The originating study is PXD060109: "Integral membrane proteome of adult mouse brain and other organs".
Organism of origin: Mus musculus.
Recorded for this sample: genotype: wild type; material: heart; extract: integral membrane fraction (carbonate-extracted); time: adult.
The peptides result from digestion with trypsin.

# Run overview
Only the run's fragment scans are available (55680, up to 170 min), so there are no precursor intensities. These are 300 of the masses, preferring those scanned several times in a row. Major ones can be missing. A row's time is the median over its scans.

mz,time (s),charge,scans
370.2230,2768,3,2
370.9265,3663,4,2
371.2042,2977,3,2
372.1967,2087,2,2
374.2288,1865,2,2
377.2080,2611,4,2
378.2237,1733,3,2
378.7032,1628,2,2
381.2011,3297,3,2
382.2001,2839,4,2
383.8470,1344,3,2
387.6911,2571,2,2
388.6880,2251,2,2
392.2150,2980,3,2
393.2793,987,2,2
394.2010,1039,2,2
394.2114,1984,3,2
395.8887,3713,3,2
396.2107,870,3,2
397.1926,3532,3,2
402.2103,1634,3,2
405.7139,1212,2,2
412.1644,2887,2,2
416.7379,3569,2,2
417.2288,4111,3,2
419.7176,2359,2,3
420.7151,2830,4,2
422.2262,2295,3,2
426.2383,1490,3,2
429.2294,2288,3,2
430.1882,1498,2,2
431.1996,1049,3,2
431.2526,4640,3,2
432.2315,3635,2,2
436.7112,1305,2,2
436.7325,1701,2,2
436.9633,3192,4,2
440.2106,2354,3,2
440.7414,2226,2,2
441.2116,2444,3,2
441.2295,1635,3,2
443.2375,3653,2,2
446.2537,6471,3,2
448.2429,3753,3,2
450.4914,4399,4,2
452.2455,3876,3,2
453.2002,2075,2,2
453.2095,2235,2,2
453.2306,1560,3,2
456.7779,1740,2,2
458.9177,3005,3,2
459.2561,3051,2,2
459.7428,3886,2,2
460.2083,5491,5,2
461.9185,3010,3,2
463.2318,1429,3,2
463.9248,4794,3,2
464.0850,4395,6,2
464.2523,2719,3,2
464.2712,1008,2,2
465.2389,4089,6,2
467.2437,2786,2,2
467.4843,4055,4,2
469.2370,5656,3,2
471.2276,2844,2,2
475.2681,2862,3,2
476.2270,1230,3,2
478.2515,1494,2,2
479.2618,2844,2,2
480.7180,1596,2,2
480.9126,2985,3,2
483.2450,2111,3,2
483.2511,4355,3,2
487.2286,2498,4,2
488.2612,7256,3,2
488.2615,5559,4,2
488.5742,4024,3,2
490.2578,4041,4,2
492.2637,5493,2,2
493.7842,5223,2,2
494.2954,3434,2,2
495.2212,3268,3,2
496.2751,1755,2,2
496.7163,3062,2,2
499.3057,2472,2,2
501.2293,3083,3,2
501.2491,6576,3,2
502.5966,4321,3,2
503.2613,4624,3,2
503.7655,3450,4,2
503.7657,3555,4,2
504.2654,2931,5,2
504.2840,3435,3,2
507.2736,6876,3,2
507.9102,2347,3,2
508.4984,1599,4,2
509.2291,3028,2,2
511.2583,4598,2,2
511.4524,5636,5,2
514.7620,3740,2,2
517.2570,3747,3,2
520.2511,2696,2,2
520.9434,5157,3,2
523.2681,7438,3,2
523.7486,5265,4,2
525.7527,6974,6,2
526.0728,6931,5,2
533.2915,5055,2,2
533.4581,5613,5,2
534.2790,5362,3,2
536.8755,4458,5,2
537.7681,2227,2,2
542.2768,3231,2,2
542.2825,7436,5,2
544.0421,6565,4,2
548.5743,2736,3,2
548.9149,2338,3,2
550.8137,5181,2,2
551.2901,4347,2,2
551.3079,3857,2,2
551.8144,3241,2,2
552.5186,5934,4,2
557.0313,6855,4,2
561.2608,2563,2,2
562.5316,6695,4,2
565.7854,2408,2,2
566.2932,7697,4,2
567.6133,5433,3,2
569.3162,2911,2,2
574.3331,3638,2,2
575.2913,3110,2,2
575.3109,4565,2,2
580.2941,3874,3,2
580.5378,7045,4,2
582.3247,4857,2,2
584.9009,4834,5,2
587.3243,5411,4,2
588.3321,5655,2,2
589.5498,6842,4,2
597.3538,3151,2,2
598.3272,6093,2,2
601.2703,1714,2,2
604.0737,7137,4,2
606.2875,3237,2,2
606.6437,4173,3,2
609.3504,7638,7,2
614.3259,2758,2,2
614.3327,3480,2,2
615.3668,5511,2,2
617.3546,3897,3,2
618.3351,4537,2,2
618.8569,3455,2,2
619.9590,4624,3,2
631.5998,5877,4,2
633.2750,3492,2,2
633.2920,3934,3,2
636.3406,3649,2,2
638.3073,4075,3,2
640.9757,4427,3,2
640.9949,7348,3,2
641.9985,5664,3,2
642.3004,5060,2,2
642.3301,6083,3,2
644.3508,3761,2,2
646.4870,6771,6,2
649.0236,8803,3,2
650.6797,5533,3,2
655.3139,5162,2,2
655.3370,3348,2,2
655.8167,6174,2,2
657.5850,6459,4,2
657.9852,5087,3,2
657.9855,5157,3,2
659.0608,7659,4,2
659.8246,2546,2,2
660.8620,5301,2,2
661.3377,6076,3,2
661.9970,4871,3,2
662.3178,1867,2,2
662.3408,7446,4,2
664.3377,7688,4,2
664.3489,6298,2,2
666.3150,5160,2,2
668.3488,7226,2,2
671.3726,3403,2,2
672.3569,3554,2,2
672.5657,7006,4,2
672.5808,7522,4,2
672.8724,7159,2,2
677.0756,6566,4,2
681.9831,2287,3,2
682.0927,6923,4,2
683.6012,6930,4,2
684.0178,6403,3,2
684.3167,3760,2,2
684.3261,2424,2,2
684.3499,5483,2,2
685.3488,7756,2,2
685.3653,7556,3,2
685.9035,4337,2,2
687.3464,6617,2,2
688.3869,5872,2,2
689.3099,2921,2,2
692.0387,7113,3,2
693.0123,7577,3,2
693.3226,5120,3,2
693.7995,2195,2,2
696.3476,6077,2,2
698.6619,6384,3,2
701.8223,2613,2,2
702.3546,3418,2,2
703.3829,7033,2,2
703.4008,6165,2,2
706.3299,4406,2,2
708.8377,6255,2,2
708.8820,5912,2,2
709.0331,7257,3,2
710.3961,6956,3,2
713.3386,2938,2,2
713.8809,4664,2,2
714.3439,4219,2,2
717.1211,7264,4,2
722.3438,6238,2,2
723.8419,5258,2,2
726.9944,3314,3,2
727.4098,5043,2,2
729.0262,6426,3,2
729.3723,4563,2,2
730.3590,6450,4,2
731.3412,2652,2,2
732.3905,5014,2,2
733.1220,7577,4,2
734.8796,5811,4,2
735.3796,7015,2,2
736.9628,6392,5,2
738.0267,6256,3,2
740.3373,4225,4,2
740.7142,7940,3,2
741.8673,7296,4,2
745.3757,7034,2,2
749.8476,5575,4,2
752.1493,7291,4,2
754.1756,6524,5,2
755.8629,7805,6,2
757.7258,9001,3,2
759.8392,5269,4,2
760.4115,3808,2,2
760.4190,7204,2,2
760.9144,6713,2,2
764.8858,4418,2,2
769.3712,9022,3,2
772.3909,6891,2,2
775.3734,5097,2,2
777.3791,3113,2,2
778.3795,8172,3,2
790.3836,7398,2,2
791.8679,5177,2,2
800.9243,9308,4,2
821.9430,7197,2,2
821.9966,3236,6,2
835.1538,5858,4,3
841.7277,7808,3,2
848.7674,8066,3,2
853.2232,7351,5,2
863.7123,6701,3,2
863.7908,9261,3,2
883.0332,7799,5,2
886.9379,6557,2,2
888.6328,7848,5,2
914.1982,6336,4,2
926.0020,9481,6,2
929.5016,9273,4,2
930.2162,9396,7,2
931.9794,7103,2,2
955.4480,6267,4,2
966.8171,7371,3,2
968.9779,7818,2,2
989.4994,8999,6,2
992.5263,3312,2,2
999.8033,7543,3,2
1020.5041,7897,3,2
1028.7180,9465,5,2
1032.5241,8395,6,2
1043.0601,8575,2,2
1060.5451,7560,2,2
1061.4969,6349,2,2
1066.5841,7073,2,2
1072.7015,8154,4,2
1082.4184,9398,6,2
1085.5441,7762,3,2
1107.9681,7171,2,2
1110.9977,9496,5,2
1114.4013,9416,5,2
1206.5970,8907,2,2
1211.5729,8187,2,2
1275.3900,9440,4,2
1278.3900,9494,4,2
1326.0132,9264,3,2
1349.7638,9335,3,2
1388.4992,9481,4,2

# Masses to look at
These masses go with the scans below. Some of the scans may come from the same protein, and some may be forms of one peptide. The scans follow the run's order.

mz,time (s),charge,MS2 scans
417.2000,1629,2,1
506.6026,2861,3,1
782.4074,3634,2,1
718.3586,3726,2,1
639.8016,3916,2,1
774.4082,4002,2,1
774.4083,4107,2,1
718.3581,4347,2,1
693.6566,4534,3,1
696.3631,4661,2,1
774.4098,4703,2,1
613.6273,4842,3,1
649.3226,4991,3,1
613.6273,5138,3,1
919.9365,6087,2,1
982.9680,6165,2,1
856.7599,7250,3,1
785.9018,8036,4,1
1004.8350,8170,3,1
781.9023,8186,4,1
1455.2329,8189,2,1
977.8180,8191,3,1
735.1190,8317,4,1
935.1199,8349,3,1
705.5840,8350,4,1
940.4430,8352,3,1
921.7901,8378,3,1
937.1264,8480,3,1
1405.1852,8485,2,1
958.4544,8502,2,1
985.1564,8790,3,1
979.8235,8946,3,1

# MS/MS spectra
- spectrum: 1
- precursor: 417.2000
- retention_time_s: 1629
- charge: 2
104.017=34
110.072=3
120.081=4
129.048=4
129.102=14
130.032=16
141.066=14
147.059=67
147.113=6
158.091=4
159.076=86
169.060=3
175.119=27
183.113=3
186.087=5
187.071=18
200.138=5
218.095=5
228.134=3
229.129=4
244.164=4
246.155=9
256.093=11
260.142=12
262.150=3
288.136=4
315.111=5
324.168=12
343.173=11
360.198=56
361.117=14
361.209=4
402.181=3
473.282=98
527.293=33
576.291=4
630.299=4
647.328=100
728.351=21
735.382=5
Ranking:
1) DAC[Propionamide]LNAR | moderate, 75%
2) something else | very weak, 25%
Peak assignments:
  158.091 y(1)-NH3
  159.076 a(2)
  169.060 b(2)-H2O
  175.119 y(1)
  186.087 internal-NA
  187.071 b(2)
  200.138 internal-LN-CO
  228.134 internal-LN
  229.129 y(2)-NH3
  246.155 y(2)
  260.142 internal-C[Propionamide]L-CO
  288.136 internal-C[Propionamide]L
  324.168 y(5)^2+
  343.173 y(3)-NH3
  360.198 y(3)
  361.117 b(3)
  402.181 internal-C[Propionamide]LN
  473.282 y(4)
  630.299 y(5)-NH3
  647.328 y(5)

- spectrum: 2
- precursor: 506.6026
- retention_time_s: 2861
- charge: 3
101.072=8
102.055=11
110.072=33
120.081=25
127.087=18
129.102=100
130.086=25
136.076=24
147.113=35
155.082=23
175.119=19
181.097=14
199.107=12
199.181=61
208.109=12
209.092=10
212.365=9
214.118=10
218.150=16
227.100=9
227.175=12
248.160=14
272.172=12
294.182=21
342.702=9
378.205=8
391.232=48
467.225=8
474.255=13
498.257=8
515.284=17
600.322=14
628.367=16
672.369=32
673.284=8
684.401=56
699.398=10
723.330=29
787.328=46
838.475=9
Ranking:
1) KSEIGIAM[Oxidation]GSGT[Dehydrated]AVAK | very weak, 20%
2) KSEIGIAM[Oxidation]GS[Dehydrated]GTAVAK | very weak, 15%
3) something else | moderate, 65%
Peak assignments (first sequence):
  102.055 imm E
  129.102 y(1)-H2O
  130.086 y(1)-NH3
  147.113 y(1)
  199.107 b(2)-NH3
  218.150 y(2)
  498.257 b(5)-NH3
  515.284 b(5)
  628.367 b(6)
  672.369 y(8)
  699.398 b(7)

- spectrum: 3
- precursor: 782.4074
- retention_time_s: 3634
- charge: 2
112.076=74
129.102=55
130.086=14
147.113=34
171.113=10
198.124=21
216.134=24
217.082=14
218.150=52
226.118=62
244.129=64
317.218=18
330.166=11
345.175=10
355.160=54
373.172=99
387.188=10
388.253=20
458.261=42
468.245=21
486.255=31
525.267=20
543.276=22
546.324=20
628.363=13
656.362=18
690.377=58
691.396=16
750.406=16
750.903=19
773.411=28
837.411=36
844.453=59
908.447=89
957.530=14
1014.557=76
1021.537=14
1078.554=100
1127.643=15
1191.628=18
Ranking:
1) K[Formyl]SEIGIAM[Oxidation]GSGTAVAK | weak, 55%
2) [Formyl]-KSEIGIAM[Oxidation]GSGTAVAK | very weak, 30%
3) something else | very weak, 15%
Peak assignments (first sequence):
  129.102 a(1)
  130.086 y(1)-NH3
  147.113 y(1)
  171.113 internal-IG
  216.134 a(2)
  217.082 internal-SE
  218.150 y(2)
  226.118 b(2)-H2O
  244.129 b(2)
  317.218 y(3)
  330.166 internal-SEI
  345.175 a(3)
  355.160 b(3)-H2O
  373.172 b(3)
  387.188 internal-SEIG
  388.253 y(4)
  458.261 a(4)
  468.245 b(4)-H2O
  486.255 b(4)
  525.267 b(5)-H2O
  543.276 b(5)
  546.324 y(6)
  628.363 a(6)
  656.362 b(6)
  690.377 y(8)
  750.406 parent-CH4SO^2+
  750.903 parent-CH4SO^2+ isotope
  773.411 y(9)-CH4SO
  837.411 y(9)
  844.453 y(10)-CH4SO
  908.447 y(10)
  957.530 y(11)-CH4SO
  1014.557 y(12)-CH4SO
  1021.537 y(11)
  1078.554 y(12)
  1127.643 y(13)-CH4SO
  1191.628 y(13)

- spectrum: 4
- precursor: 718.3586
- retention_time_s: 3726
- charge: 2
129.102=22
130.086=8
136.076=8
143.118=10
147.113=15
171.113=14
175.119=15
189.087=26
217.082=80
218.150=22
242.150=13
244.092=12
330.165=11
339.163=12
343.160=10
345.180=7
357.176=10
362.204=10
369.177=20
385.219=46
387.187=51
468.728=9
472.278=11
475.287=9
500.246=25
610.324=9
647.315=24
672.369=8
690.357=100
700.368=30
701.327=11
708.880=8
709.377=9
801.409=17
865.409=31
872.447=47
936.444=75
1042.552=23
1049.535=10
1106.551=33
Ranking:
1) SEIGIAM[Oxidation]GS[Formyl]GTAVAK | weak, 55%
2) SEIGIAM[Oxidation]GSGT[Formyl]AVAK | very weak, 30%
3) something else | very weak, 15%
Peak assignments (first sequence):
  129.102 y(1)-H2O
  130.086 y(1)-NH3
  143.118 internal-IG-CO
  147.113 y(1)
  171.113 internal-IG
  189.087 a(2)
  217.082 b(2)
  218.150 y(2)
  242.150 internal-GIA
  330.165 b(3)
  369.177 b(4)-H2O
  387.187 b(4)
  468.728 y(10)^2+
  472.278 y(5)-NH3
  610.324 y(13)^2+
  700.368 y(8)-H2O
  801.409 y(9)-CH4SO
  865.409 y(9)
  872.447 y(10)-CH4SO
  936.444 y(10)
  1042.552 y(12)-CH4SO
  1049.535 y(11)
  1106.551 y(12)

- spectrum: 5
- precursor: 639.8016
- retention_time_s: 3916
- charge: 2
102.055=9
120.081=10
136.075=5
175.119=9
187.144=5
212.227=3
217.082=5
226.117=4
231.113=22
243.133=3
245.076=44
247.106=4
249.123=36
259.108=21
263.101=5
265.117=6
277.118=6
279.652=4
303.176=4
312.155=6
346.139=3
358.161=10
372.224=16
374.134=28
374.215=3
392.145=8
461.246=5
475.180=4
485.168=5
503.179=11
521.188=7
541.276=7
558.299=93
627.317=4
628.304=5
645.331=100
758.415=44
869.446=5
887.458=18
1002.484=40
Ranking:
1) EFDELSPSAQR | very strong, 99%
Peak assignments:
  102.055 a(1)
  120.081 imm F
  175.119 y(1)
  217.082 internal-DE-CO
  243.133 internal-EL
  245.076 internal-DE
  249.123 a(2)
  259.108 b(2)-H2O
  263.101 internal-FD
  277.118 b(2)
  279.652 y(5)^2+
  303.176 y(2)
  358.161 internal-DEL
  374.134 b(3)-H2O
  374.215 y(3)
  392.145 b(3)
  461.246 y(4)
  503.179 b(4)-H2O
  521.188 b(4)
  541.276 y(5)-NH3
  558.299 y(5)
  627.317 y(6)-H2O
  628.304 y(6)-NH3
  645.331 y(6)
  758.415 y(7)
  869.446 y(8)-H2O
  887.458 y(8)
  1002.484 y(9)

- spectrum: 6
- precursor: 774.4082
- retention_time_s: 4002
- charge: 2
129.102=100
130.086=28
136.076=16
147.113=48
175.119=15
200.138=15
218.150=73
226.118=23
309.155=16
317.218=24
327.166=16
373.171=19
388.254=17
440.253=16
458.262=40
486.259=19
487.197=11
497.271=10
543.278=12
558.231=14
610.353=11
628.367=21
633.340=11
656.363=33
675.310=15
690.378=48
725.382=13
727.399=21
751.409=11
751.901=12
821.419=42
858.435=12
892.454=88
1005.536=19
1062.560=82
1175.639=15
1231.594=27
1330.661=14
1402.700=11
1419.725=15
Ranking:
1) KS[Formyl]EIGIAMGSGTAVAK | strong, 90%
Peak assignments:
  129.102 y(1)-H2O
  130.086 y(1)-NH3
  147.113 y(1)
  200.138 y(2)-H2O
  218.150 y(2)
  226.118 b(2)-H2O
  317.218 y(3)
  373.171 b(3)
  388.254 y(4)
  458.262 a(4)
  486.259 b(4)
  543.278 b(5)
  628.367 a(6)
  656.363 b(6)
  690.378 y(8)
  727.399 b(7)
  821.419 y(9)
  858.435 b(8)
  892.454 y(10)
  1005.536 y(11)
  1062.560 y(12)
  1175.639 y(13)
  1231.594 b(13)
  1330.661 b(14)
  1402.700 y(15)-NH3
  1419.725 y(15)

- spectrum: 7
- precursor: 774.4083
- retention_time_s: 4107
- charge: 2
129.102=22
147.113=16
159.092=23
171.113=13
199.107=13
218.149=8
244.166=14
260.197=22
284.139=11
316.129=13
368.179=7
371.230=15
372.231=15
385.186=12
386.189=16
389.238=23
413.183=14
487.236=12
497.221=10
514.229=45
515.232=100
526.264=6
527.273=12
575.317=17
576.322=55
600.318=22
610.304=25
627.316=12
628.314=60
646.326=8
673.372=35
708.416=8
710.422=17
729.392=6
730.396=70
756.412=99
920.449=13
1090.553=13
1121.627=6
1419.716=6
Ranking:
1) KSEIGIAMGS[Formyl]GTAVAK | very weak, 20%
2) KSEIGIAMGSGT[Formyl]AVAK | very weak, 15%
3) something else | moderate, 65%
Peak assignments (first sequence):
  129.102 y(1)-H2O
  147.113 y(1)
  199.107 b(2)-NH3
  218.149 y(2)
  371.230 y(4)-NH3
  920.449 y(10)
  1090.553 y(12)
  1419.716 y(15)

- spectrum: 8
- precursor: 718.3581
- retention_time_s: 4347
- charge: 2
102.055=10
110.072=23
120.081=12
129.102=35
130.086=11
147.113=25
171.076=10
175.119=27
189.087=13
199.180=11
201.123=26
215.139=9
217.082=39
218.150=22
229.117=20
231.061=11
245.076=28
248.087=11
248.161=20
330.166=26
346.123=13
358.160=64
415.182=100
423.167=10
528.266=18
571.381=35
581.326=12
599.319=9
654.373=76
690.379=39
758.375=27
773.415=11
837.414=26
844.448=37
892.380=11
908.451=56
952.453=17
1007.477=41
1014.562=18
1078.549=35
Compared with scan 6, this peptide measures about 112.10 Da lighter. Recurring here: that scan's y(1), y(2) and y(8).
Ranking:
1) [Formyl]-SEIGIAM[Oxidation]GSGTAVAK | moderate, 70%
2) S[Formyl]EIGIAM[Oxidation]GSGTAVAK | very weak, 15%
3) something else | very weak, 15%
Peak assignments (first sequence):
  102.055 imm E
  129.102 y(1)-H2O
  130.086 y(1)-NH3
  147.113 y(1)
  201.123 y(2)-NH3
  217.082 a(2)
  218.150 y(2)
  245.076 b(2)
  330.166 a(3)
  358.160 b(3)
  415.182 b(4)
  528.266 b(5)
  690.379 y(8)
  773.415 y(9)-CH4SO
  837.414 y(9)
  844.448 y(10)-CH4SO
  908.451 y(10)
  1014.562 y(12)-CH4SO
  1078.549 y(12)

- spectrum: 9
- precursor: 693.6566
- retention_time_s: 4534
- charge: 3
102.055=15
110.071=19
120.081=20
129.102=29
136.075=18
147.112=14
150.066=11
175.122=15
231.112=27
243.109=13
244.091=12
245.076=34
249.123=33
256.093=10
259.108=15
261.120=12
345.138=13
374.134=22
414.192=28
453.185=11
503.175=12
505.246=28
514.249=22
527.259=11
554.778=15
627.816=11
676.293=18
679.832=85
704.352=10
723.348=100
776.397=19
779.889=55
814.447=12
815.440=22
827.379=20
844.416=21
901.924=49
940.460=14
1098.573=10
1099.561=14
Ranking:
1) EFDELSPSAQRDAC[Carbamidomethyl]LNAR | strong, 90%
Peak assignments:
  102.055 a(1)
  120.081 imm F
  245.076 internal-DE
  249.123 a(2)
  259.108 b(2)-H2O
  374.134 b(3)-H2O
  503.175 b(4)-H2O
  679.832 y(12)^2+
  704.352 y(6)
  723.348 y(13)^2+
  779.889 y(14)^2+
  844.416 y(15)^2+
  901.924 y(16)^2+

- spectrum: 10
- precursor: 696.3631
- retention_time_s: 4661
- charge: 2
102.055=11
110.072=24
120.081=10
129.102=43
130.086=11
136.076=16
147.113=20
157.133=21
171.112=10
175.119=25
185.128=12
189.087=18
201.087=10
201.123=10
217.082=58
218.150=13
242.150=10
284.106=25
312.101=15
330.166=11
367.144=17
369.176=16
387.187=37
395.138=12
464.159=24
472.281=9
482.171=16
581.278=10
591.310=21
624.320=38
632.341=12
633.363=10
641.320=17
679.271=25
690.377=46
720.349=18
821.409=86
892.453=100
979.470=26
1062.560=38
Against scan 6, this peptide measures about 156.09 Da lighter. The peaks in common include that scan's y(1), y(2), y(8), y(10) and y(12). Moved by the same mass: that scan's b(3) to 217.082 (b(2) here), b(4) to 330.166 (b(3) here), b(5) to 387.187 (b(4) here).
Ranking:
1) SEIGIAMGSGTAVAK | very strong, 99%
Peak assignments:
  102.055 imm E
  129.102 y(1)-H2O
  130.086 y(1)-NH3
  147.113 y(1)
  157.133 internal-IA-CO
  171.112 internal-IG
  185.128 internal-IA
  189.087 a(2)
  201.123 y(2)-NH3
  217.082 b(2)
  218.150 y(2)
  242.150 internal-GIA
  330.166 b(3)
  369.176 b(4)-H2O
  387.187 b(4)
  472.281 y(5)-NH3
  690.377 y(8)
  892.453 y(10)
  1062.560 y(12)

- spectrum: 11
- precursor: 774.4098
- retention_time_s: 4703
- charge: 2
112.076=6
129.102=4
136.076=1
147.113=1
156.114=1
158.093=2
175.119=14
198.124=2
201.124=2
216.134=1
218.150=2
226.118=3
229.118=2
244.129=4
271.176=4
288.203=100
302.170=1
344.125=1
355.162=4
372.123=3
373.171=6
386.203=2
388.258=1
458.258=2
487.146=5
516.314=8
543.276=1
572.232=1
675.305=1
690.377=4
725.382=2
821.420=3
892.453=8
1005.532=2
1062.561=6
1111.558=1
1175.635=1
The same precursor as scan 6, but 12 min later. A modification may sit on another residue here, which would move the fragments between the two sites. Shared peaks include scan 6's y(2), y(4), y(8), y(9), y(10), y(11), y(12) and y(13).
Ranking:
1) K[Formyl]SEIGIAMGSGTAVAK | weak, 50%
2) [Formyl]-KSEIGIAMGSGTAVAK | very weak, 25%
3) KS[Formyl]EIGIAMGSGTAVAK | very weak, 15%
Peak assignments (first sequence):
  129.102 a(1)
  147.113 y(1)
  201.124 y(2)-NH3
  216.134 a(2)
  218.150 y(2)
  226.118 b(2)-H2O
  244.129 b(2)
  355.162 b(3)-H2O
  373.171 b(3)
  388.258 y(4)
  543.276 b(5)
  690.377 y(8)
  821.420 y(9)
  892.453 y(10)
  1005.532 y(11)
  1062.561 y(12)
  1175.635 y(13)

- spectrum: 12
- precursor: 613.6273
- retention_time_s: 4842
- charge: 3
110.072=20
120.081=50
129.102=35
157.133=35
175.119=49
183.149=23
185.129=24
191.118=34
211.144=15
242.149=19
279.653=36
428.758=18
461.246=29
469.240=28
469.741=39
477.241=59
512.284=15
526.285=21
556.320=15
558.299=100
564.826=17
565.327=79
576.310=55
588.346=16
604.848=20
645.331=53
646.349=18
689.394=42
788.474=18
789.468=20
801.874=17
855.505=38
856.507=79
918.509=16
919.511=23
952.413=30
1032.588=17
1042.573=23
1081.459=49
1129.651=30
Ranking:
1) [Formyl]-AFTGREFDELSPSAQR | very weak, 35%
2) AFT[Formyl]GREFDELSPSAQR | very weak, 5%
3) something else | weak, 60%
Peak assignments (first sequence):
  120.081 imm F
  175.119 y(1)
  279.653 y(5)^2+
  461.246 y(4)
  558.299 y(5)
  645.331 y(6)
  952.413 b(8)
  1081.459 b(9)

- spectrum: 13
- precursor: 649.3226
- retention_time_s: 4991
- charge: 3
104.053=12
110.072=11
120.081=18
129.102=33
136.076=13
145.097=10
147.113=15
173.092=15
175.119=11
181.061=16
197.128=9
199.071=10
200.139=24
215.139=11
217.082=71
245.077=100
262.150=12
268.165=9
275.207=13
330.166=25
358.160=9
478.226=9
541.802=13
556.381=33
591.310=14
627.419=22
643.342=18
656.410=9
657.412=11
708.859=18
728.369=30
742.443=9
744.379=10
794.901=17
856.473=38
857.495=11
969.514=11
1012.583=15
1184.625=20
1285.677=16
Ranking:
1) DEITAMTGDGVNDAPALKK | very strong, 99%
Peak assignments:
  104.053 imm M
  129.102 y(1)-H2O
  145.097 internal-TA-CO
  147.113 y(1)
  173.092 internal-TA
  197.128 internal-IT-H2O
  215.139 internal-IT
  217.082 a(2)
  245.077 b(2)
  275.207 y(2)
  330.166 a(3)
  358.160 b(3)
  556.381 y(5)
  627.419 y(6)
  643.342 y(13)^2+
  708.859 y(14)^2+
  742.443 y(7)
  744.379 y(15)^2+
  794.901 y(16)^2+
  1012.583 y(10)
  1184.625 y(12)
  1285.677 y(13)

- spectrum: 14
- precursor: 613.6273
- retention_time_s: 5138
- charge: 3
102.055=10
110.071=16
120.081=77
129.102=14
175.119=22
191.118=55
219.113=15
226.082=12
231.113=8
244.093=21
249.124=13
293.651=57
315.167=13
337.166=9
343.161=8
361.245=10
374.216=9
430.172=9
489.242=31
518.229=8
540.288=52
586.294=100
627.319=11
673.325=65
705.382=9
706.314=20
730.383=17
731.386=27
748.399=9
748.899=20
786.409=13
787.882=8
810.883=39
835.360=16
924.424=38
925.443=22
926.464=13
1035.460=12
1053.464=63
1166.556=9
Ranking:
1) AFTGREFDELSPS[Formyl]AQR | strong, 90%
Peak assignments:
  102.055 imm E
  120.081 imm F
  175.119 y(1)
  191.118 a(2)
  219.113 b(2)
  231.113 internal-FT-H2O
  249.124 internal-FT
  293.651 y(5)^2+
  337.166 y(6)^2+
  374.216 y(3)
  489.242 y(4)
  518.229 b(9)-H2O^2+
  586.294 y(5)
  673.325 y(6)
  786.409 y(7)
  810.883 y(14)^2+
  924.424 b(8)
  1035.460 b(9)-H2O
  1053.464 b(9)
  1166.556 b(10)

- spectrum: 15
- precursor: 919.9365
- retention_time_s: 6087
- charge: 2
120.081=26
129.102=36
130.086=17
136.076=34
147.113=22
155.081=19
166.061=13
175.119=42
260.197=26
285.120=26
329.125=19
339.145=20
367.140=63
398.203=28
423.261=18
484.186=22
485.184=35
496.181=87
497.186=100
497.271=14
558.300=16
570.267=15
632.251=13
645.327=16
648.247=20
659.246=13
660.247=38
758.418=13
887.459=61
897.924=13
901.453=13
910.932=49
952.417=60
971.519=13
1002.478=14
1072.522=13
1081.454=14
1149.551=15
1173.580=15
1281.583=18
Ranking:
1) [Formyl]-AFTGREFDELSPSAQR | very weak, 25%
2) AFT[Formyl]GREFDELSPSAQR | very weak, 10%
3) something else | moderate, 65%
Peak assignments (first sequence):
  120.081 imm F
  175.119 y(1)
  558.300 y(5)
  645.327 y(6)
  758.418 y(7)
  887.459 y(8)
  910.932 parent-H2O^2+
  952.417 b(8)
  1002.478 y(9)
  1081.454 b(9)
  1149.551 y(10)
  1281.583 b(11)

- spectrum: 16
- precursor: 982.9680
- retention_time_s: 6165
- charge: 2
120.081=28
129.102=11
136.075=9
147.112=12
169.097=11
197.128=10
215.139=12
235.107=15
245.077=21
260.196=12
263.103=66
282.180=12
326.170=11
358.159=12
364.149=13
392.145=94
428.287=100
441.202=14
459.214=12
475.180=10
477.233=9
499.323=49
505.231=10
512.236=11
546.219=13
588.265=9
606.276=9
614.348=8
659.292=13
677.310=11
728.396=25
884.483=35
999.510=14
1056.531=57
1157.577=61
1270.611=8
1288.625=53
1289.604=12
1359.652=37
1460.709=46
Ranking:
1) FDEITAMTGDGVNDAPALK | very strong, 99%
Peak assignments:
  120.081 imm F
  129.102 y(1)-H2O
  147.112 y(1)
  169.097 internal-AP
  197.128 internal-IT-H2O
  215.139 internal-IT
  235.107 a(2)
  245.077 internal-DE
  260.196 y(2)
  263.103 b(2)
  282.180 internal-PAL
  358.159 internal-DEI
  364.149 a(3)
  392.145 b(3)
  428.287 y(4)
  477.233 a(4)
  499.323 y(5)
  505.231 b(4)
  588.265 b(5)-H2O
  606.276 b(5)
  614.348 y(6)
  677.310 b(6)
  728.396 y(7)
  884.483 y(9)
  999.510 y(10)
  1056.531 y(11)
  1157.577 y(12)
  1270.611 y(13)-H2O
  1288.625 y(13)
  1359.652 y(14)
  1460.709 y(15)

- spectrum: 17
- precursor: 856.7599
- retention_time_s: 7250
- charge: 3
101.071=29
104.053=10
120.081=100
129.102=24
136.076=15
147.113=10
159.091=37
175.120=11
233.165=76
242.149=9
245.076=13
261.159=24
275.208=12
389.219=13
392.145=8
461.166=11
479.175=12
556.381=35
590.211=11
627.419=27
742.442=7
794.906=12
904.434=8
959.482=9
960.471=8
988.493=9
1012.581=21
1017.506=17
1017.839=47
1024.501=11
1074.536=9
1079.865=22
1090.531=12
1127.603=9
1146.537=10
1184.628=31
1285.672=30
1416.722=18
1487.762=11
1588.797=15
Against scan 13, this peptide measures about 622.31 Da heavier. Shared peaks include that scan's y(2), y(5), y(6), y(7), y(10), y(12), y(13) and y(16)^2+.
Ranking:
1) FLQSFDEITAMTGDGVNDAPALKK | very strong, 99%
Peak assignments:
  101.071 imm Q
  104.053 imm M
  120.081 imm F
  129.102 y(1)-H2O
  147.113 y(1)
  233.165 a(2)
  242.149 internal-LQ
  245.076 internal-DE
  261.159 b(2)
  275.208 y(2)
  389.219 b(3)
  392.145 internal-FDE
  479.175 internal-SFDE
  556.381 y(5)
  627.419 y(6)
  742.442 y(7)
  794.906 y(16)^2+
  1012.581 y(10)
  1090.531 y(21)^2+
  1127.603 y(11)
  1184.628 y(12)
  1285.672 y(13)
  1416.722 y(14)
  1487.762 y(15)
  1588.797 y(16)

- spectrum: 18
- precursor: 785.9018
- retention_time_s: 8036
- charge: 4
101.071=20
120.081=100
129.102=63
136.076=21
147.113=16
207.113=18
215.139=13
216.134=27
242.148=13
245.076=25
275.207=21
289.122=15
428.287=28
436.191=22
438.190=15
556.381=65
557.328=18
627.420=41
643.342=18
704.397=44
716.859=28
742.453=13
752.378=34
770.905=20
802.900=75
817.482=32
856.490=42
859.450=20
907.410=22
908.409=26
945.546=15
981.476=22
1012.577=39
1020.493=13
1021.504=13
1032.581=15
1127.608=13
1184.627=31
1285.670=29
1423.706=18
Against scan 17, this peptide measures about 572.32 Da heavier. The peaks in common include scan 17's y(2), y(5), y(6), y(7), y(10), y(11), y(12) and y(13).
Ranking:
1) SKIVEFLQSFDEITAM[Oxidation]TGDGVNDAPALKK | very strong, 99%
Peak assignments:
  101.071 imm Q
  120.081 imm F
  129.102 y(1)-H2O
  147.113 y(1)
  215.139 internal-IT
  216.134 b(2)
  242.148 internal-LQ
  245.076 internal-DE
  275.207 y(2)
  428.287 b(4)
  556.381 y(5)
  557.328 b(5)
  627.420 y(6)
  643.342 y(13)^2+
  704.397 b(6)
  716.859 y(14)^2+
  742.453 y(7)
  752.378 y(15)^2+
  770.905 y(16)-CH4SO^2+
  802.900 y(16)^2+
  817.482 b(7)
  856.490 y(8)
  859.450 y(17)^2+
  945.546 b(8)
  981.476 y(19)^2+
  1012.577 y(10)
  1032.581 b(9)
  1127.608 y(11)
  1184.627 y(12)
  1285.670 y(13)
  1423.706 b(12)

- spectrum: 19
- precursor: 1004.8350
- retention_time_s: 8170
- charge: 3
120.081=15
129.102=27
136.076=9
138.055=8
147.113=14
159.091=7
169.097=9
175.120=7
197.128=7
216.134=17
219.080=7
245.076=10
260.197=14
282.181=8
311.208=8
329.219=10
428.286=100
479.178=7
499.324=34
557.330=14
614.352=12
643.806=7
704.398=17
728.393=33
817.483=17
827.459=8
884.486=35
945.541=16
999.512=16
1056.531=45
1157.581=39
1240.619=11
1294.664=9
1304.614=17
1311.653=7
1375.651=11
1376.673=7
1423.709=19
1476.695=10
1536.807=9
Against scan 18, the neutral mass is about 128.09 Da lighter. Shared peaks include that scan's b(2), b(4), b(5), b(6), b(7), b(8), b(12) and y(1). Moved by the same mass: scan 18's y(6) to 499.324 (y(5) here), y(7) to 614.352 (y(6) here), y(8) to 728.393 (y(7) here), y(10) to 884.486 (y(9) here), y(11) to 999.512 (y(10) here).
Ranking:
1) SKIVEFLQSFDEITAM[Oxidation]TGDGVNDAPALK | very strong, 99%
Peak assignments:
  120.081 imm F
  129.102 y(1)-H2O
  147.113 y(1)
  169.097 internal-AP
  216.134 b(2)
  219.080 internal-AM[Oxidation]
  245.076 internal-DE
  260.197 y(2)
  282.181 internal-PAL
  311.208 b(3)-H2O
  329.219 b(3)
  428.286 b(4)
  479.178 internal-SFDE
  499.324 y(5)
  557.330 b(5)
  614.352 y(6)
  643.806 y(13)-H2O^2+
  704.398 b(6)
  728.393 y(7)
  817.483 b(7)
  827.459 y(8)
  884.486 y(9)
  945.541 b(8)
  999.512 y(10)
  1056.531 y(11)
  1157.581 y(12)
  1240.619 y(13)-CH4SO
  1294.664 b(11)
  1304.614 y(13)
  1311.653 y(14)-CH4SO
  1375.651 y(14)
  1423.709 b(12)
  1476.695 y(15)
  1536.807 b(13)

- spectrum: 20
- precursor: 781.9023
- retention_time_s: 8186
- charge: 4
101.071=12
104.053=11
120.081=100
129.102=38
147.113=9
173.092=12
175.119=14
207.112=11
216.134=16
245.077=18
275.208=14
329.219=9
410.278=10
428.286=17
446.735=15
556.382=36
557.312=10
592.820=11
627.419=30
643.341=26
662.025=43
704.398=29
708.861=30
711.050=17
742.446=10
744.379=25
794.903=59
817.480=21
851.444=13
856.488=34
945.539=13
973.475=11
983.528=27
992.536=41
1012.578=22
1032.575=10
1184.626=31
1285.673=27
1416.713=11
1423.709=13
Against scan 18, this peptide measures about 16.00 Da lighter. The peaks in common include scan 18's y(5), y(6), y(7), y(8), y(10), y(12), y(13) and y(13)^2+. Moved by the same mass, divided by the ion's charge: scan 18's y(14)^2+ to 708.861, y(15)^2+ to 744.379, y(16)^2+ to 794.903, y(17)^2+ to 851.444, y(19)^2+ to 973.475.
Ranking:
1) SKIVEFLQSFDEITAMTGDGVNDAPALKK | very strong, 99%
Peak assignments:
  101.071 imm Q
  104.053 imm M
  120.081 imm F
  129.102 y(1)-H2O
  147.113 y(1)
  173.092 internal-TA
  216.134 b(2)
  245.077 internal-DE
  275.208 y(2)
  329.219 b(3)
  410.278 b(4)-H2O
  428.286 b(4)
  556.382 y(5)
  592.820 y(12)^2+
  627.419 y(6)
  643.341 y(13)^2+
  704.398 b(6)
  708.861 y(14)^2+
  742.446 y(7)
  744.379 y(15)^2+
  794.903 y(16)^2+
  817.480 b(7)
  851.444 y(17)^2+
  856.488 y(8)
  945.539 b(8)
  973.475 y(19)^2+
  1012.578 y(10)
  1032.575 b(9)
  1184.626 y(12)
  1285.673 y(13)
  1416.713 y(14)
  1423.709 b(12)

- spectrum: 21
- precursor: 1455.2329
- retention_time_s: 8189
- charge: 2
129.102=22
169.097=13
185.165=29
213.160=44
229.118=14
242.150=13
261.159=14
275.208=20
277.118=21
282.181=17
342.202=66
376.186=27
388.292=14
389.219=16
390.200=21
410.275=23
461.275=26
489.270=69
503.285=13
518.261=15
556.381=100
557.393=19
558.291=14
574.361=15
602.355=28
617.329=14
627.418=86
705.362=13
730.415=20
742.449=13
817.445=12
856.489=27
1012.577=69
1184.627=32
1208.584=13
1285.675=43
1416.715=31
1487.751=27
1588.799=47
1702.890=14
Compared with scan 20, the neutral mass is about 215.13 Da lighter. The peaks in common include scan 20's y(5), y(6), y(7), y(8), y(10), y(12), y(13) and y(14). Shifted by that mass: that scan's b(4) to 213.160 (b(2) here), b(6) to 489.270 (b(4) here), b(7) to 602.355 (b(5) here), b(8) to 730.415 (b(6) here), b(9) to 817.445 (b(7) here).
Ranking:
1) IVEFLQSFDEITAMTGDGVNDAPALKK | very strong, 99%
Peak assignments:
  129.102 y(1)-H2O
  169.097 internal-AP
  185.165 a(2)
  213.160 b(2)
  229.118 internal-VE
  242.150 internal-LQ
  261.159 internal-FL
  275.208 y(2)
  277.118 internal-EF
  282.181 internal-PAL
  342.202 b(3)
  376.186 internal-VEF
  388.292 y(3)
  389.219 internal-FLQ
  390.200 internal-EFL
  410.275 internal-PALK
  461.275 a(4)
  489.270 b(4)
  518.261 internal-EFLQ
  556.381 y(5)
  574.361 a(5)
  602.355 b(5)
  627.418 y(6)
  730.415 b(6)
  742.449 y(7)
  817.445 b(7)
  856.489 y(8)
  1012.577 y(10)
  1184.627 y(12)
  1208.584 b(10)
  1285.675 y(13)
  1416.715 y(14)
  1487.751 y(15)
  1588.799 y(16)

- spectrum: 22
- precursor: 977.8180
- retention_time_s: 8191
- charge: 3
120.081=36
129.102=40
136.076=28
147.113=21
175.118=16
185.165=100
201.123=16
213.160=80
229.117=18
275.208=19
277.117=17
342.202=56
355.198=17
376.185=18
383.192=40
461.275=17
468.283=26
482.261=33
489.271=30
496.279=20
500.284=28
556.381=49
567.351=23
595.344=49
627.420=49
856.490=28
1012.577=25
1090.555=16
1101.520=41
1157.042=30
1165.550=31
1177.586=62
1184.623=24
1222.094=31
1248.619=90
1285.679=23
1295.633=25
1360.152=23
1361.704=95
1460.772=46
Against scan 21, this peptide measures about 21.98 Da heavier. Recurring here: that scan's b(4), y(2), y(5), y(6), y(8), y(10), y(12) and y(13).
Ranking:
1) IVEFLQSFDEITAMTGDGVNDAPALKK with a sodium ion in place of a proton (+21.982 Da) (unlocalised) | strong, 90%
Peak assignments:
  120.081 imm F
  129.102 y(1)-H2O
  147.113 y(1)
  185.165 a(2)
  201.123 internal-VE-CO
  213.160 b(2)
  229.117 internal-VE
  275.208 y(2)
  277.117 internal-EF
  342.202 b(3)
  376.185 internal-VEF
  461.275 a(4)
  489.271 b(4)
  556.381 y(5)
  627.420 y(6)
  856.490 y(8)
  1012.577 y(10)
  1101.520 y(21)^2+
  1157.042 y(22)-NH3^2+
  1165.550 y(22)^2+
  1184.623 y(12)
  1222.094 y(23)^2+
  1285.679 y(13)
  1295.633 y(24)^2+
  1360.152 y(25)^2+

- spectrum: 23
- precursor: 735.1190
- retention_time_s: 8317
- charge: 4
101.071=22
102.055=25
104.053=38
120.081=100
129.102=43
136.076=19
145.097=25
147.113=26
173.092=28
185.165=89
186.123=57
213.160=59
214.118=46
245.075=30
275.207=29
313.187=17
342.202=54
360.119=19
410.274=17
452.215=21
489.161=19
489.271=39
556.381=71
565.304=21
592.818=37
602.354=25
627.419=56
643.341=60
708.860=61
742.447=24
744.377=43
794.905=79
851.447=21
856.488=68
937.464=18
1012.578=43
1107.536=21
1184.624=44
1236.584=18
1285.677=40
Ranking: unknown

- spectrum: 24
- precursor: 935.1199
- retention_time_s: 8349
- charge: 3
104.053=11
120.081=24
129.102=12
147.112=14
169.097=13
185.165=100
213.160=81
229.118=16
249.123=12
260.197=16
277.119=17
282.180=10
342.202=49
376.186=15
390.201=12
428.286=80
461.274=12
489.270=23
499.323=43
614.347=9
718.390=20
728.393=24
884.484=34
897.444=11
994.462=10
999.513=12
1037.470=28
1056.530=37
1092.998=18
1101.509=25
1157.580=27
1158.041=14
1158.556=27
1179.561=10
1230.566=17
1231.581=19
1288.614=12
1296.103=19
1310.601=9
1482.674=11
Compared with scan 22, this peptide measures about 128.09 Da lighter. The peaks in common include that scan's b(2), b(3), b(4) and y(1). Shifted by that mass: scan 22's y(5) to 428.286 (y(4) here), y(6) to 499.323 (y(5) here), y(8) to 728.393 (y(7) here), y(10) to 884.484 (y(9) here), y(12) to 1056.530 (y(11) here).
Ranking:
1) IVEFLQSFDEITAMTGDGVNDAPALK, carrying a sodium ion in place of a proton (+21.982 Da) at an undetermined site | strong, 90%
Peak assignments:
  104.053 imm M
  120.081 imm F
  129.102 y(1)-H2O
  147.112 y(1)
  169.097 internal-AP
  185.165 a(2)
  213.160 b(2)
  229.118 internal-VE
  249.123 internal-EF-CO
  260.197 y(2)
  277.119 internal-EF
  282.180 internal-PAL
  342.202 b(3)
  376.186 internal-VEF
  390.201 internal-EFL
  428.286 y(4)
  461.274 a(4)
  489.270 b(4)
  499.323 y(5)
  614.347 y(6)
  728.393 y(7)
  884.484 y(9)
  999.513 y(10)
  1037.470 y(20)^2+
  1056.530 y(11)
  1092.998 y(21)-NH3^2+
  1101.509 y(21)^2+
  1157.580 y(12)
  1158.041 y(22)^2+
  1230.566 b(10)
  1231.581 y(23)^2+
  1288.614 y(13)
  1296.103 y(24)^2+

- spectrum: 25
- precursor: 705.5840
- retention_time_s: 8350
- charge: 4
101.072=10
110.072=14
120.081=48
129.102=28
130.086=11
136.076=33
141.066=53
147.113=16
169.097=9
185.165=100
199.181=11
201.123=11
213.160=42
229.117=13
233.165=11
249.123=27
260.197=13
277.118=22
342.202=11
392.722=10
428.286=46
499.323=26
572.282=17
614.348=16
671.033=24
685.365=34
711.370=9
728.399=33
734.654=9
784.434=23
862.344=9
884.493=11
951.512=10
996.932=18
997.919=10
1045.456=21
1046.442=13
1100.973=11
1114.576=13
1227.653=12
Ranking:
1) IVEFLQSFDEITAMTGDGVNDAPALK plus a calcium ion in place of two protons (+37.947 Da), site not determined | weak, 40%
2) something else | weak, 60%
Peak assignments:
  101.072 imm Q
  120.081 imm F
  129.102 y(1)-H2O
  130.086 y(1)-NH3
  147.113 y(1)
  169.097 internal-AP
  185.165 a(2)
  201.123 internal-VE-CO
  213.160 b(2)
  229.117 internal-VE
  249.123 internal-EF-CO
  260.197 y(2)
  277.118 internal-EF
  342.202 b(3)
  428.286 y(4)
  499.323 y(5)
  614.348 y(6)
  711.370 y(7)-NH3
  728.399 y(7)
  1045.456 y(20)^2+
  1100.973 y(21)-NH3^2+

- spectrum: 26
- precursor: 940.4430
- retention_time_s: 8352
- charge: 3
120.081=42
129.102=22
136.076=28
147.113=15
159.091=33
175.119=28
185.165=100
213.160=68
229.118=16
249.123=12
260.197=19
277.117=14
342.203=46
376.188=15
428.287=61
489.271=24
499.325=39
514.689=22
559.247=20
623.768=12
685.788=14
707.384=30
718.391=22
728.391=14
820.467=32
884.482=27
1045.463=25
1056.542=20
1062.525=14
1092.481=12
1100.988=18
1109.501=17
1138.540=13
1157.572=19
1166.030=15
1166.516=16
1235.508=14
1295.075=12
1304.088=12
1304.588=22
Compared with scan 24, this peptide measures about 15.97 Da heavier. Recurring here: that scan's y(1), y(2), y(4), y(5), y(7), y(9), y(11) and y(12). Shifted by that mass, divided by the ion's charge: that scan's y(20)^2+ to 1045.463, y(22)^2+ to 1166.030, y(24)^2+ to 1304.088.
Ranking:
1) IVEFLQSFDEITAMTGDGVNDAPALK + a calcium ion in place of two protons (+37.947 Da) (site open) | strong, 90%
Peak assignments:
  120.081 imm F
  129.102 y(1)-H2O
  147.113 y(1)
  185.165 a(2)
  213.160 b(2)
  229.118 internal-VE
  249.123 internal-EF-CO
  260.197 y(2)
  277.117 internal-EF
  342.203 b(3)
  376.188 internal-VEF
  428.287 y(4)
  489.271 b(4)
  499.325 y(5)
  728.391 y(7)
  884.482 y(9)
  1045.463 y(20)^2+
  1056.542 y(11)
  1157.572 y(12)
  1166.030 y(22)^2+
  1295.075 y(24)-H2O^2+
  1304.088 y(24)^2+
  1304.588 y(24)^2+ isotope

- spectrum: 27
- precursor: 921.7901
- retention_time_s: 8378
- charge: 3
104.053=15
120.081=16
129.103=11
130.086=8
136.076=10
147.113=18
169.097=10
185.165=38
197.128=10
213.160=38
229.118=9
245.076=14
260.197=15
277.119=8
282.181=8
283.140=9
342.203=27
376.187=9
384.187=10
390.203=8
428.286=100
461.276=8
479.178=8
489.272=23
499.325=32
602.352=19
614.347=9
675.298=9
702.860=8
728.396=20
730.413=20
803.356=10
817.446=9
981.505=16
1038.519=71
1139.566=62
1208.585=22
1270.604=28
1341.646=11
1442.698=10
Compared with scan 24, this peptide measures about 39.99 Da lighter. Shared peaks include that scan's b(3), b(4), y(1), y(2), y(4), y(5), y(6) and y(7).
Ranking:
1) IVEFLQSFDEITAMTGD[Dehydrated]GVNDAPALK | strong, 85%
2) something else | very weak, 15%
Peak assignments:
  104.053 imm M
  120.081 imm F
  129.103 y(1)-H2O
  130.086 y(1)-NH3
  147.113 y(1)
  169.097 internal-AP
  185.165 a(2)
  213.160 b(2)
  229.118 internal-VE
  245.076 internal-DE
  260.197 y(2)
  277.119 internal-EF
  282.181 internal-PAL
  342.203 b(3)
  376.187 internal-VEF
  390.203 internal-EFL
  428.286 y(4)
  461.276 a(4)
  479.178 internal-SFDE
  489.272 b(4)
  499.325 y(5)
  602.352 b(5)
  614.347 y(6)
  728.396 y(7)
  730.413 b(6)
  817.446 b(7)
  981.505 y(10)
  1038.519 y(11)
  1139.566 y(12)
  1208.585 b(10)
  1270.604 y(13)
  1341.646 y(14)
  1442.698 y(15)

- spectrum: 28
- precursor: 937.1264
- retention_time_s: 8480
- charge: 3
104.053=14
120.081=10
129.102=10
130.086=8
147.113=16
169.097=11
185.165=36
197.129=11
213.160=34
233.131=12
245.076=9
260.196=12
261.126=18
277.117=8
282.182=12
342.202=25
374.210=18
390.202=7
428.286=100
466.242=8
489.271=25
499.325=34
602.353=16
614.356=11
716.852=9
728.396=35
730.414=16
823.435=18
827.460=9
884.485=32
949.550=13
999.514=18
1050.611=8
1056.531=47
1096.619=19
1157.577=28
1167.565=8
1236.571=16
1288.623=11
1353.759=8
Ranking: no peptide assigned

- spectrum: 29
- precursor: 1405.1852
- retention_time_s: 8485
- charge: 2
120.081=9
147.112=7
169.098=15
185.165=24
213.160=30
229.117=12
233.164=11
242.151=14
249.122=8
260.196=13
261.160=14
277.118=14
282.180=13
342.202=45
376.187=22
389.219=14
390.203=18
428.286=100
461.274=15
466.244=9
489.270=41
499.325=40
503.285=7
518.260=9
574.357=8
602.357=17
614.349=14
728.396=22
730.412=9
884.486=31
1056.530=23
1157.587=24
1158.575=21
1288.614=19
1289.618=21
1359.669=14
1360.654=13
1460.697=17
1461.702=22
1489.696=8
Ranking: no confident match

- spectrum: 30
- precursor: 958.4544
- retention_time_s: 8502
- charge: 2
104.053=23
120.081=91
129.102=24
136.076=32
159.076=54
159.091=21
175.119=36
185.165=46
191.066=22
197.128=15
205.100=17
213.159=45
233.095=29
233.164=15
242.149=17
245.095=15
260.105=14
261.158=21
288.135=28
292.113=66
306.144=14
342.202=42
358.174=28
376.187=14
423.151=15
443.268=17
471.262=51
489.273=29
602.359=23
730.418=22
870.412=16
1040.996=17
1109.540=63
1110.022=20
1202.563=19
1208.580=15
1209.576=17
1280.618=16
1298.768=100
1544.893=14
Compared with scan 21, this peptide measures about 993.56 Da lighter. The peaks in common include that scan's b(2), b(3), b(4), b(5), b(6) and b(10). Shifted by that mass: scan 21's y(12) to 191.066 (y(2) here), y(13) to 292.113 (y(3) here), y(14) to 423.151 (y(4) here).
Ranking:
1) IVEFLQSFDEITAMTGD | very strong, 99%
Peak assignments:
  104.053 imm M
  120.081 imm F
  159.076 internal-TG
  185.165 a(2)
  191.066 y(2)
  205.100 internal-MT-CO
  213.159 b(2)
  233.095 internal-MT
  233.164 internal-FL-CO
  242.149 internal-LQ
  261.158 internal-FL
  292.113 y(3)
  342.202 b(3)
  358.174 internal-VEF-H2O
  376.187 internal-VEF
  423.151 y(4)
  471.262 b(4)-H2O
  489.273 b(4)
  602.359 b(5)
  730.418 b(6)
  1208.580 b(10)
  1209.576 b(10) isotope

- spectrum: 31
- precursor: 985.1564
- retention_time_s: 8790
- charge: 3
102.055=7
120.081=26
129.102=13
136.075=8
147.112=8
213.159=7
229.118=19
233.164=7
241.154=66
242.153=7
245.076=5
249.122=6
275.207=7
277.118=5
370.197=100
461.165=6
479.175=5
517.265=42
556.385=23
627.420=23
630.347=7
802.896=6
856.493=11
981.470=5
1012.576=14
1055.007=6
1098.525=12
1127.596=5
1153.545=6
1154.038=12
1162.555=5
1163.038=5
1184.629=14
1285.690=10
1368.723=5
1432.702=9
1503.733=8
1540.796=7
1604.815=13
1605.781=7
Against scan 21, the neutral mass is about 44.00 Da heavier. The peaks in common include scan 21's y(2), y(5), y(6), y(8), y(10), y(12) and y(13).
Ranking:
1) [Formyl]-IVEFLQSFDEITAM[Oxidation]TGDGVNDAPALKK | strong, 90%
Peak assignments:
  102.055 imm E
  120.081 imm F
  129.102 y(1)-H2O
  147.112 y(1)
  213.159 a(2)
  229.118 internal-VE
  241.154 b(2)
  245.076 internal-DE
  249.122 internal-EF-CO
  275.207 y(2)
  277.118 internal-EF
  370.197 b(3)
  479.175 internal-SFDE
  517.265 b(4)
  556.385 y(5)
  627.420 y(6)
  630.347 b(5)
  802.896 y(16)^2+
  856.493 y(8)
  981.470 y(19)^2+
  1012.576 y(10)
  1055.007 y(20)^2+
  1098.525 y(21)^2+
  1127.596 y(11)
  1153.545 y(22)-H2O^2+
  1154.038 y(22)-NH3^2+
  1162.555 y(22)^2+
  1184.629 y(12)
  1285.690 y(13)
  1432.702 y(14)
  1503.733 y(15)
  1540.796 y(16)-CH4SO
  1604.815 y(16)

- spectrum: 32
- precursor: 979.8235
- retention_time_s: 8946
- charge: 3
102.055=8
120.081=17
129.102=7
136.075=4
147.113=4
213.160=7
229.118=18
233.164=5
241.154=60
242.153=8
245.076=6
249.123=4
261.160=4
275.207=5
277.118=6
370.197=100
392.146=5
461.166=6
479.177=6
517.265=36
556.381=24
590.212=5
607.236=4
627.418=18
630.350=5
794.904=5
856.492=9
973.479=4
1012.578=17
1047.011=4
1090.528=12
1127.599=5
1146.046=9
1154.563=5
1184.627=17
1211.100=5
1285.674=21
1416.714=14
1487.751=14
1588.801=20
Against scan 31, this peptide measures about 16.00 Da lighter. Recurring here: scan 31's y(2), y(5), y(6), y(8), y(10), y(11), y(12) and y(13). Shifted by that mass, divided by the ion's charge: scan 31's y(14) to 1416.714, y(15) to 1487.751, y(16) to 1588.801, y(16)^2+ to 794.904, y(19)^2+ to 973.479.
Ranking:
1) [Formyl]-IVEFLQSFDEITAMTGDGVNDAPALKK | strong, 90%
Peak assignments:
  102.055 imm E
  120.081 imm F
  129.102 y(1)-H2O
  147.113 y(1)
  213.160 a(2)
  229.118 internal-VE
  233.164 internal-FL-CO
  241.154 b(2)
  245.076 internal-DE
  249.123 internal-EF-CO
  261.160 internal-FL
  275.207 y(2)
  277.118 internal-EF
  370.197 b(3)
  392.146 internal-FDE
  479.177 internal-SFDE
  517.265 b(4)
  556.381 y(5)
  627.418 y(6)
  630.350 b(5)
  794.904 y(16)^2+
  856.492 y(8)
  973.479 y(19)^2+
  1012.578 y(10)
  1047.011 y(20)^2+
  1090.528 y(21)^2+
  1127.599 y(11)
  1146.046 y(22)-NH3^2+
  1154.563 y(22)^2+
  1184.627 y(12)
  1211.100 y(23)^2+
  1285.674 y(13)
  1416.714 y(14)
  1487.751 y(15)
  1588.801 y(16)

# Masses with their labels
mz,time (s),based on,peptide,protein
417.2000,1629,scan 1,DAC[Propionamide]LNAR (uncertain),"Atp2a2, if the peptide is right"
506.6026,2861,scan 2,KSEIGIAM[Oxidation]GSGT[Dehydrated]AVAK (only a guess),"Atp2a2, if the peptide is right"
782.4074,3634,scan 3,K[Formyl]SEIGIAM[Oxidation]GSGTAVAK (site uncertain),Atp2a2
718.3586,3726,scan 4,SEIGIAM[Oxidation]GS[Formyl]GTAVAK (site uncertain),Atp2a2
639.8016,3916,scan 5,EFDELSPSAQR,Atp2a2
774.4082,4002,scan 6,KS[Formyl]EIGIAMGSGTAVAK,Atp2a2
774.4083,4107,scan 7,KSEIGIAMGS[Formyl]GTAVAK (only a guess),"Atp2a2, if the peptide is right"
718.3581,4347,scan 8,[Formyl]-SEIGIAM[Oxidation]GSGTAVAK (site uncertain),Atp2a2
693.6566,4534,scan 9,EFDELSPSAQRDAC[Carbamidomethyl]LNAR,Atp2a2
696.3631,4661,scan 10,SEIGIAMGSGTAVAK,Atp2a2
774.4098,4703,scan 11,K[Formyl]SEIGIAMGSGTAVAK (site uncertain),Atp2a2
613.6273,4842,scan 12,[Formyl]-AFTGREFDELSPSAQR (only a guess),"Atp2a2, if the peptide is right"
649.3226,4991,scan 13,DEITAMTGDGVNDAPALKK,Atp2a2 (or a close relative)
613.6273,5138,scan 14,AFTGREFDELSPS[Formyl]AQR,Atp2a2
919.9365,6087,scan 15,[Formyl]-AFTGREFDELSPSAQR (only a guess),"Atp2a2, if the peptide is right"
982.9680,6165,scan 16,FDEITAMTGDGVNDAPALK,Atp2a2
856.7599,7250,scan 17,FLQSFDEITAMTGDGVNDAPALKK,Atp2a2
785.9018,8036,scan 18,SKIVEFLQSFDEITAM[Oxidation]TGDGVNDAPALKK,Atp2a2
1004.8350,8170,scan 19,SKIVEFLQSFDEITAM[Oxidation]TGDGVNDAPALK,Atp2a2
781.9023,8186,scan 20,SKIVEFLQSFDEITAMTGDGVNDAPALKK,Atp2a2
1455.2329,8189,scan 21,IVEFLQSFDEITAMTGDGVNDAPALKK,Atp2a2
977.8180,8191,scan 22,"IVEFLQSFDEITAMTGDGVNDAPALKK plus a sodium ion in place of a proton (+21.982 Da), site not determined",Atp2a2
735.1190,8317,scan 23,unknown,-
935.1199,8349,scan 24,"IVEFLQSFDEITAMTGDGVNDAPALK and a sodium ion in place of a proton (+21.982 Da), position not fixed by the fragments",Atp2a2
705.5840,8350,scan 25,"IVEFLQSFDEITAMTGDGVNDAPALK plus a calcium ion in place of two protons (+37.947 Da), site not determined (only a guess)","Atp2a2, if the peptide is right"
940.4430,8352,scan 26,"IVEFLQSFDEITAMTGDGVNDAPALK plus a calcium ion in place of two protons (+37.947 Da), site not determined",Atp2a2
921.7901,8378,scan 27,IVEFLQSFDEITAMTGD[Dehydrated]GVNDAPALK,Atp2a2
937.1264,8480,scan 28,unknown,-
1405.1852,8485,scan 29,unknown,-
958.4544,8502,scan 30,IVEFLQSFDEITAMTGD,Atp2a2
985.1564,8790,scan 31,[Formyl]-IVEFLQSFDEITAM[Oxidation]TGDGVNDAPALKK,Atp2a2
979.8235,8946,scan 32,[Formyl]-IVEFLQSFDEITAMTGDGVNDAPALKK,Atp2a2

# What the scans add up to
- Scans 3, 4, 5, 6, 8, 9, 10, 11, 13, 14, 16, 17, 18, 19, 20, 21, 22, 24, 26, 27, 30, 31 and 32: 13 peptides of Sarcoplasmic/endoplasmic reticulum calcium ATPase 2 (Atp2a2, O55143). These scans cover residues 651-673 and 684-727 of its 1044 residues. 1 of the peptides could also come from a close relative. Scans 1, 2, 7, 12, 15 and 25 may belong here too.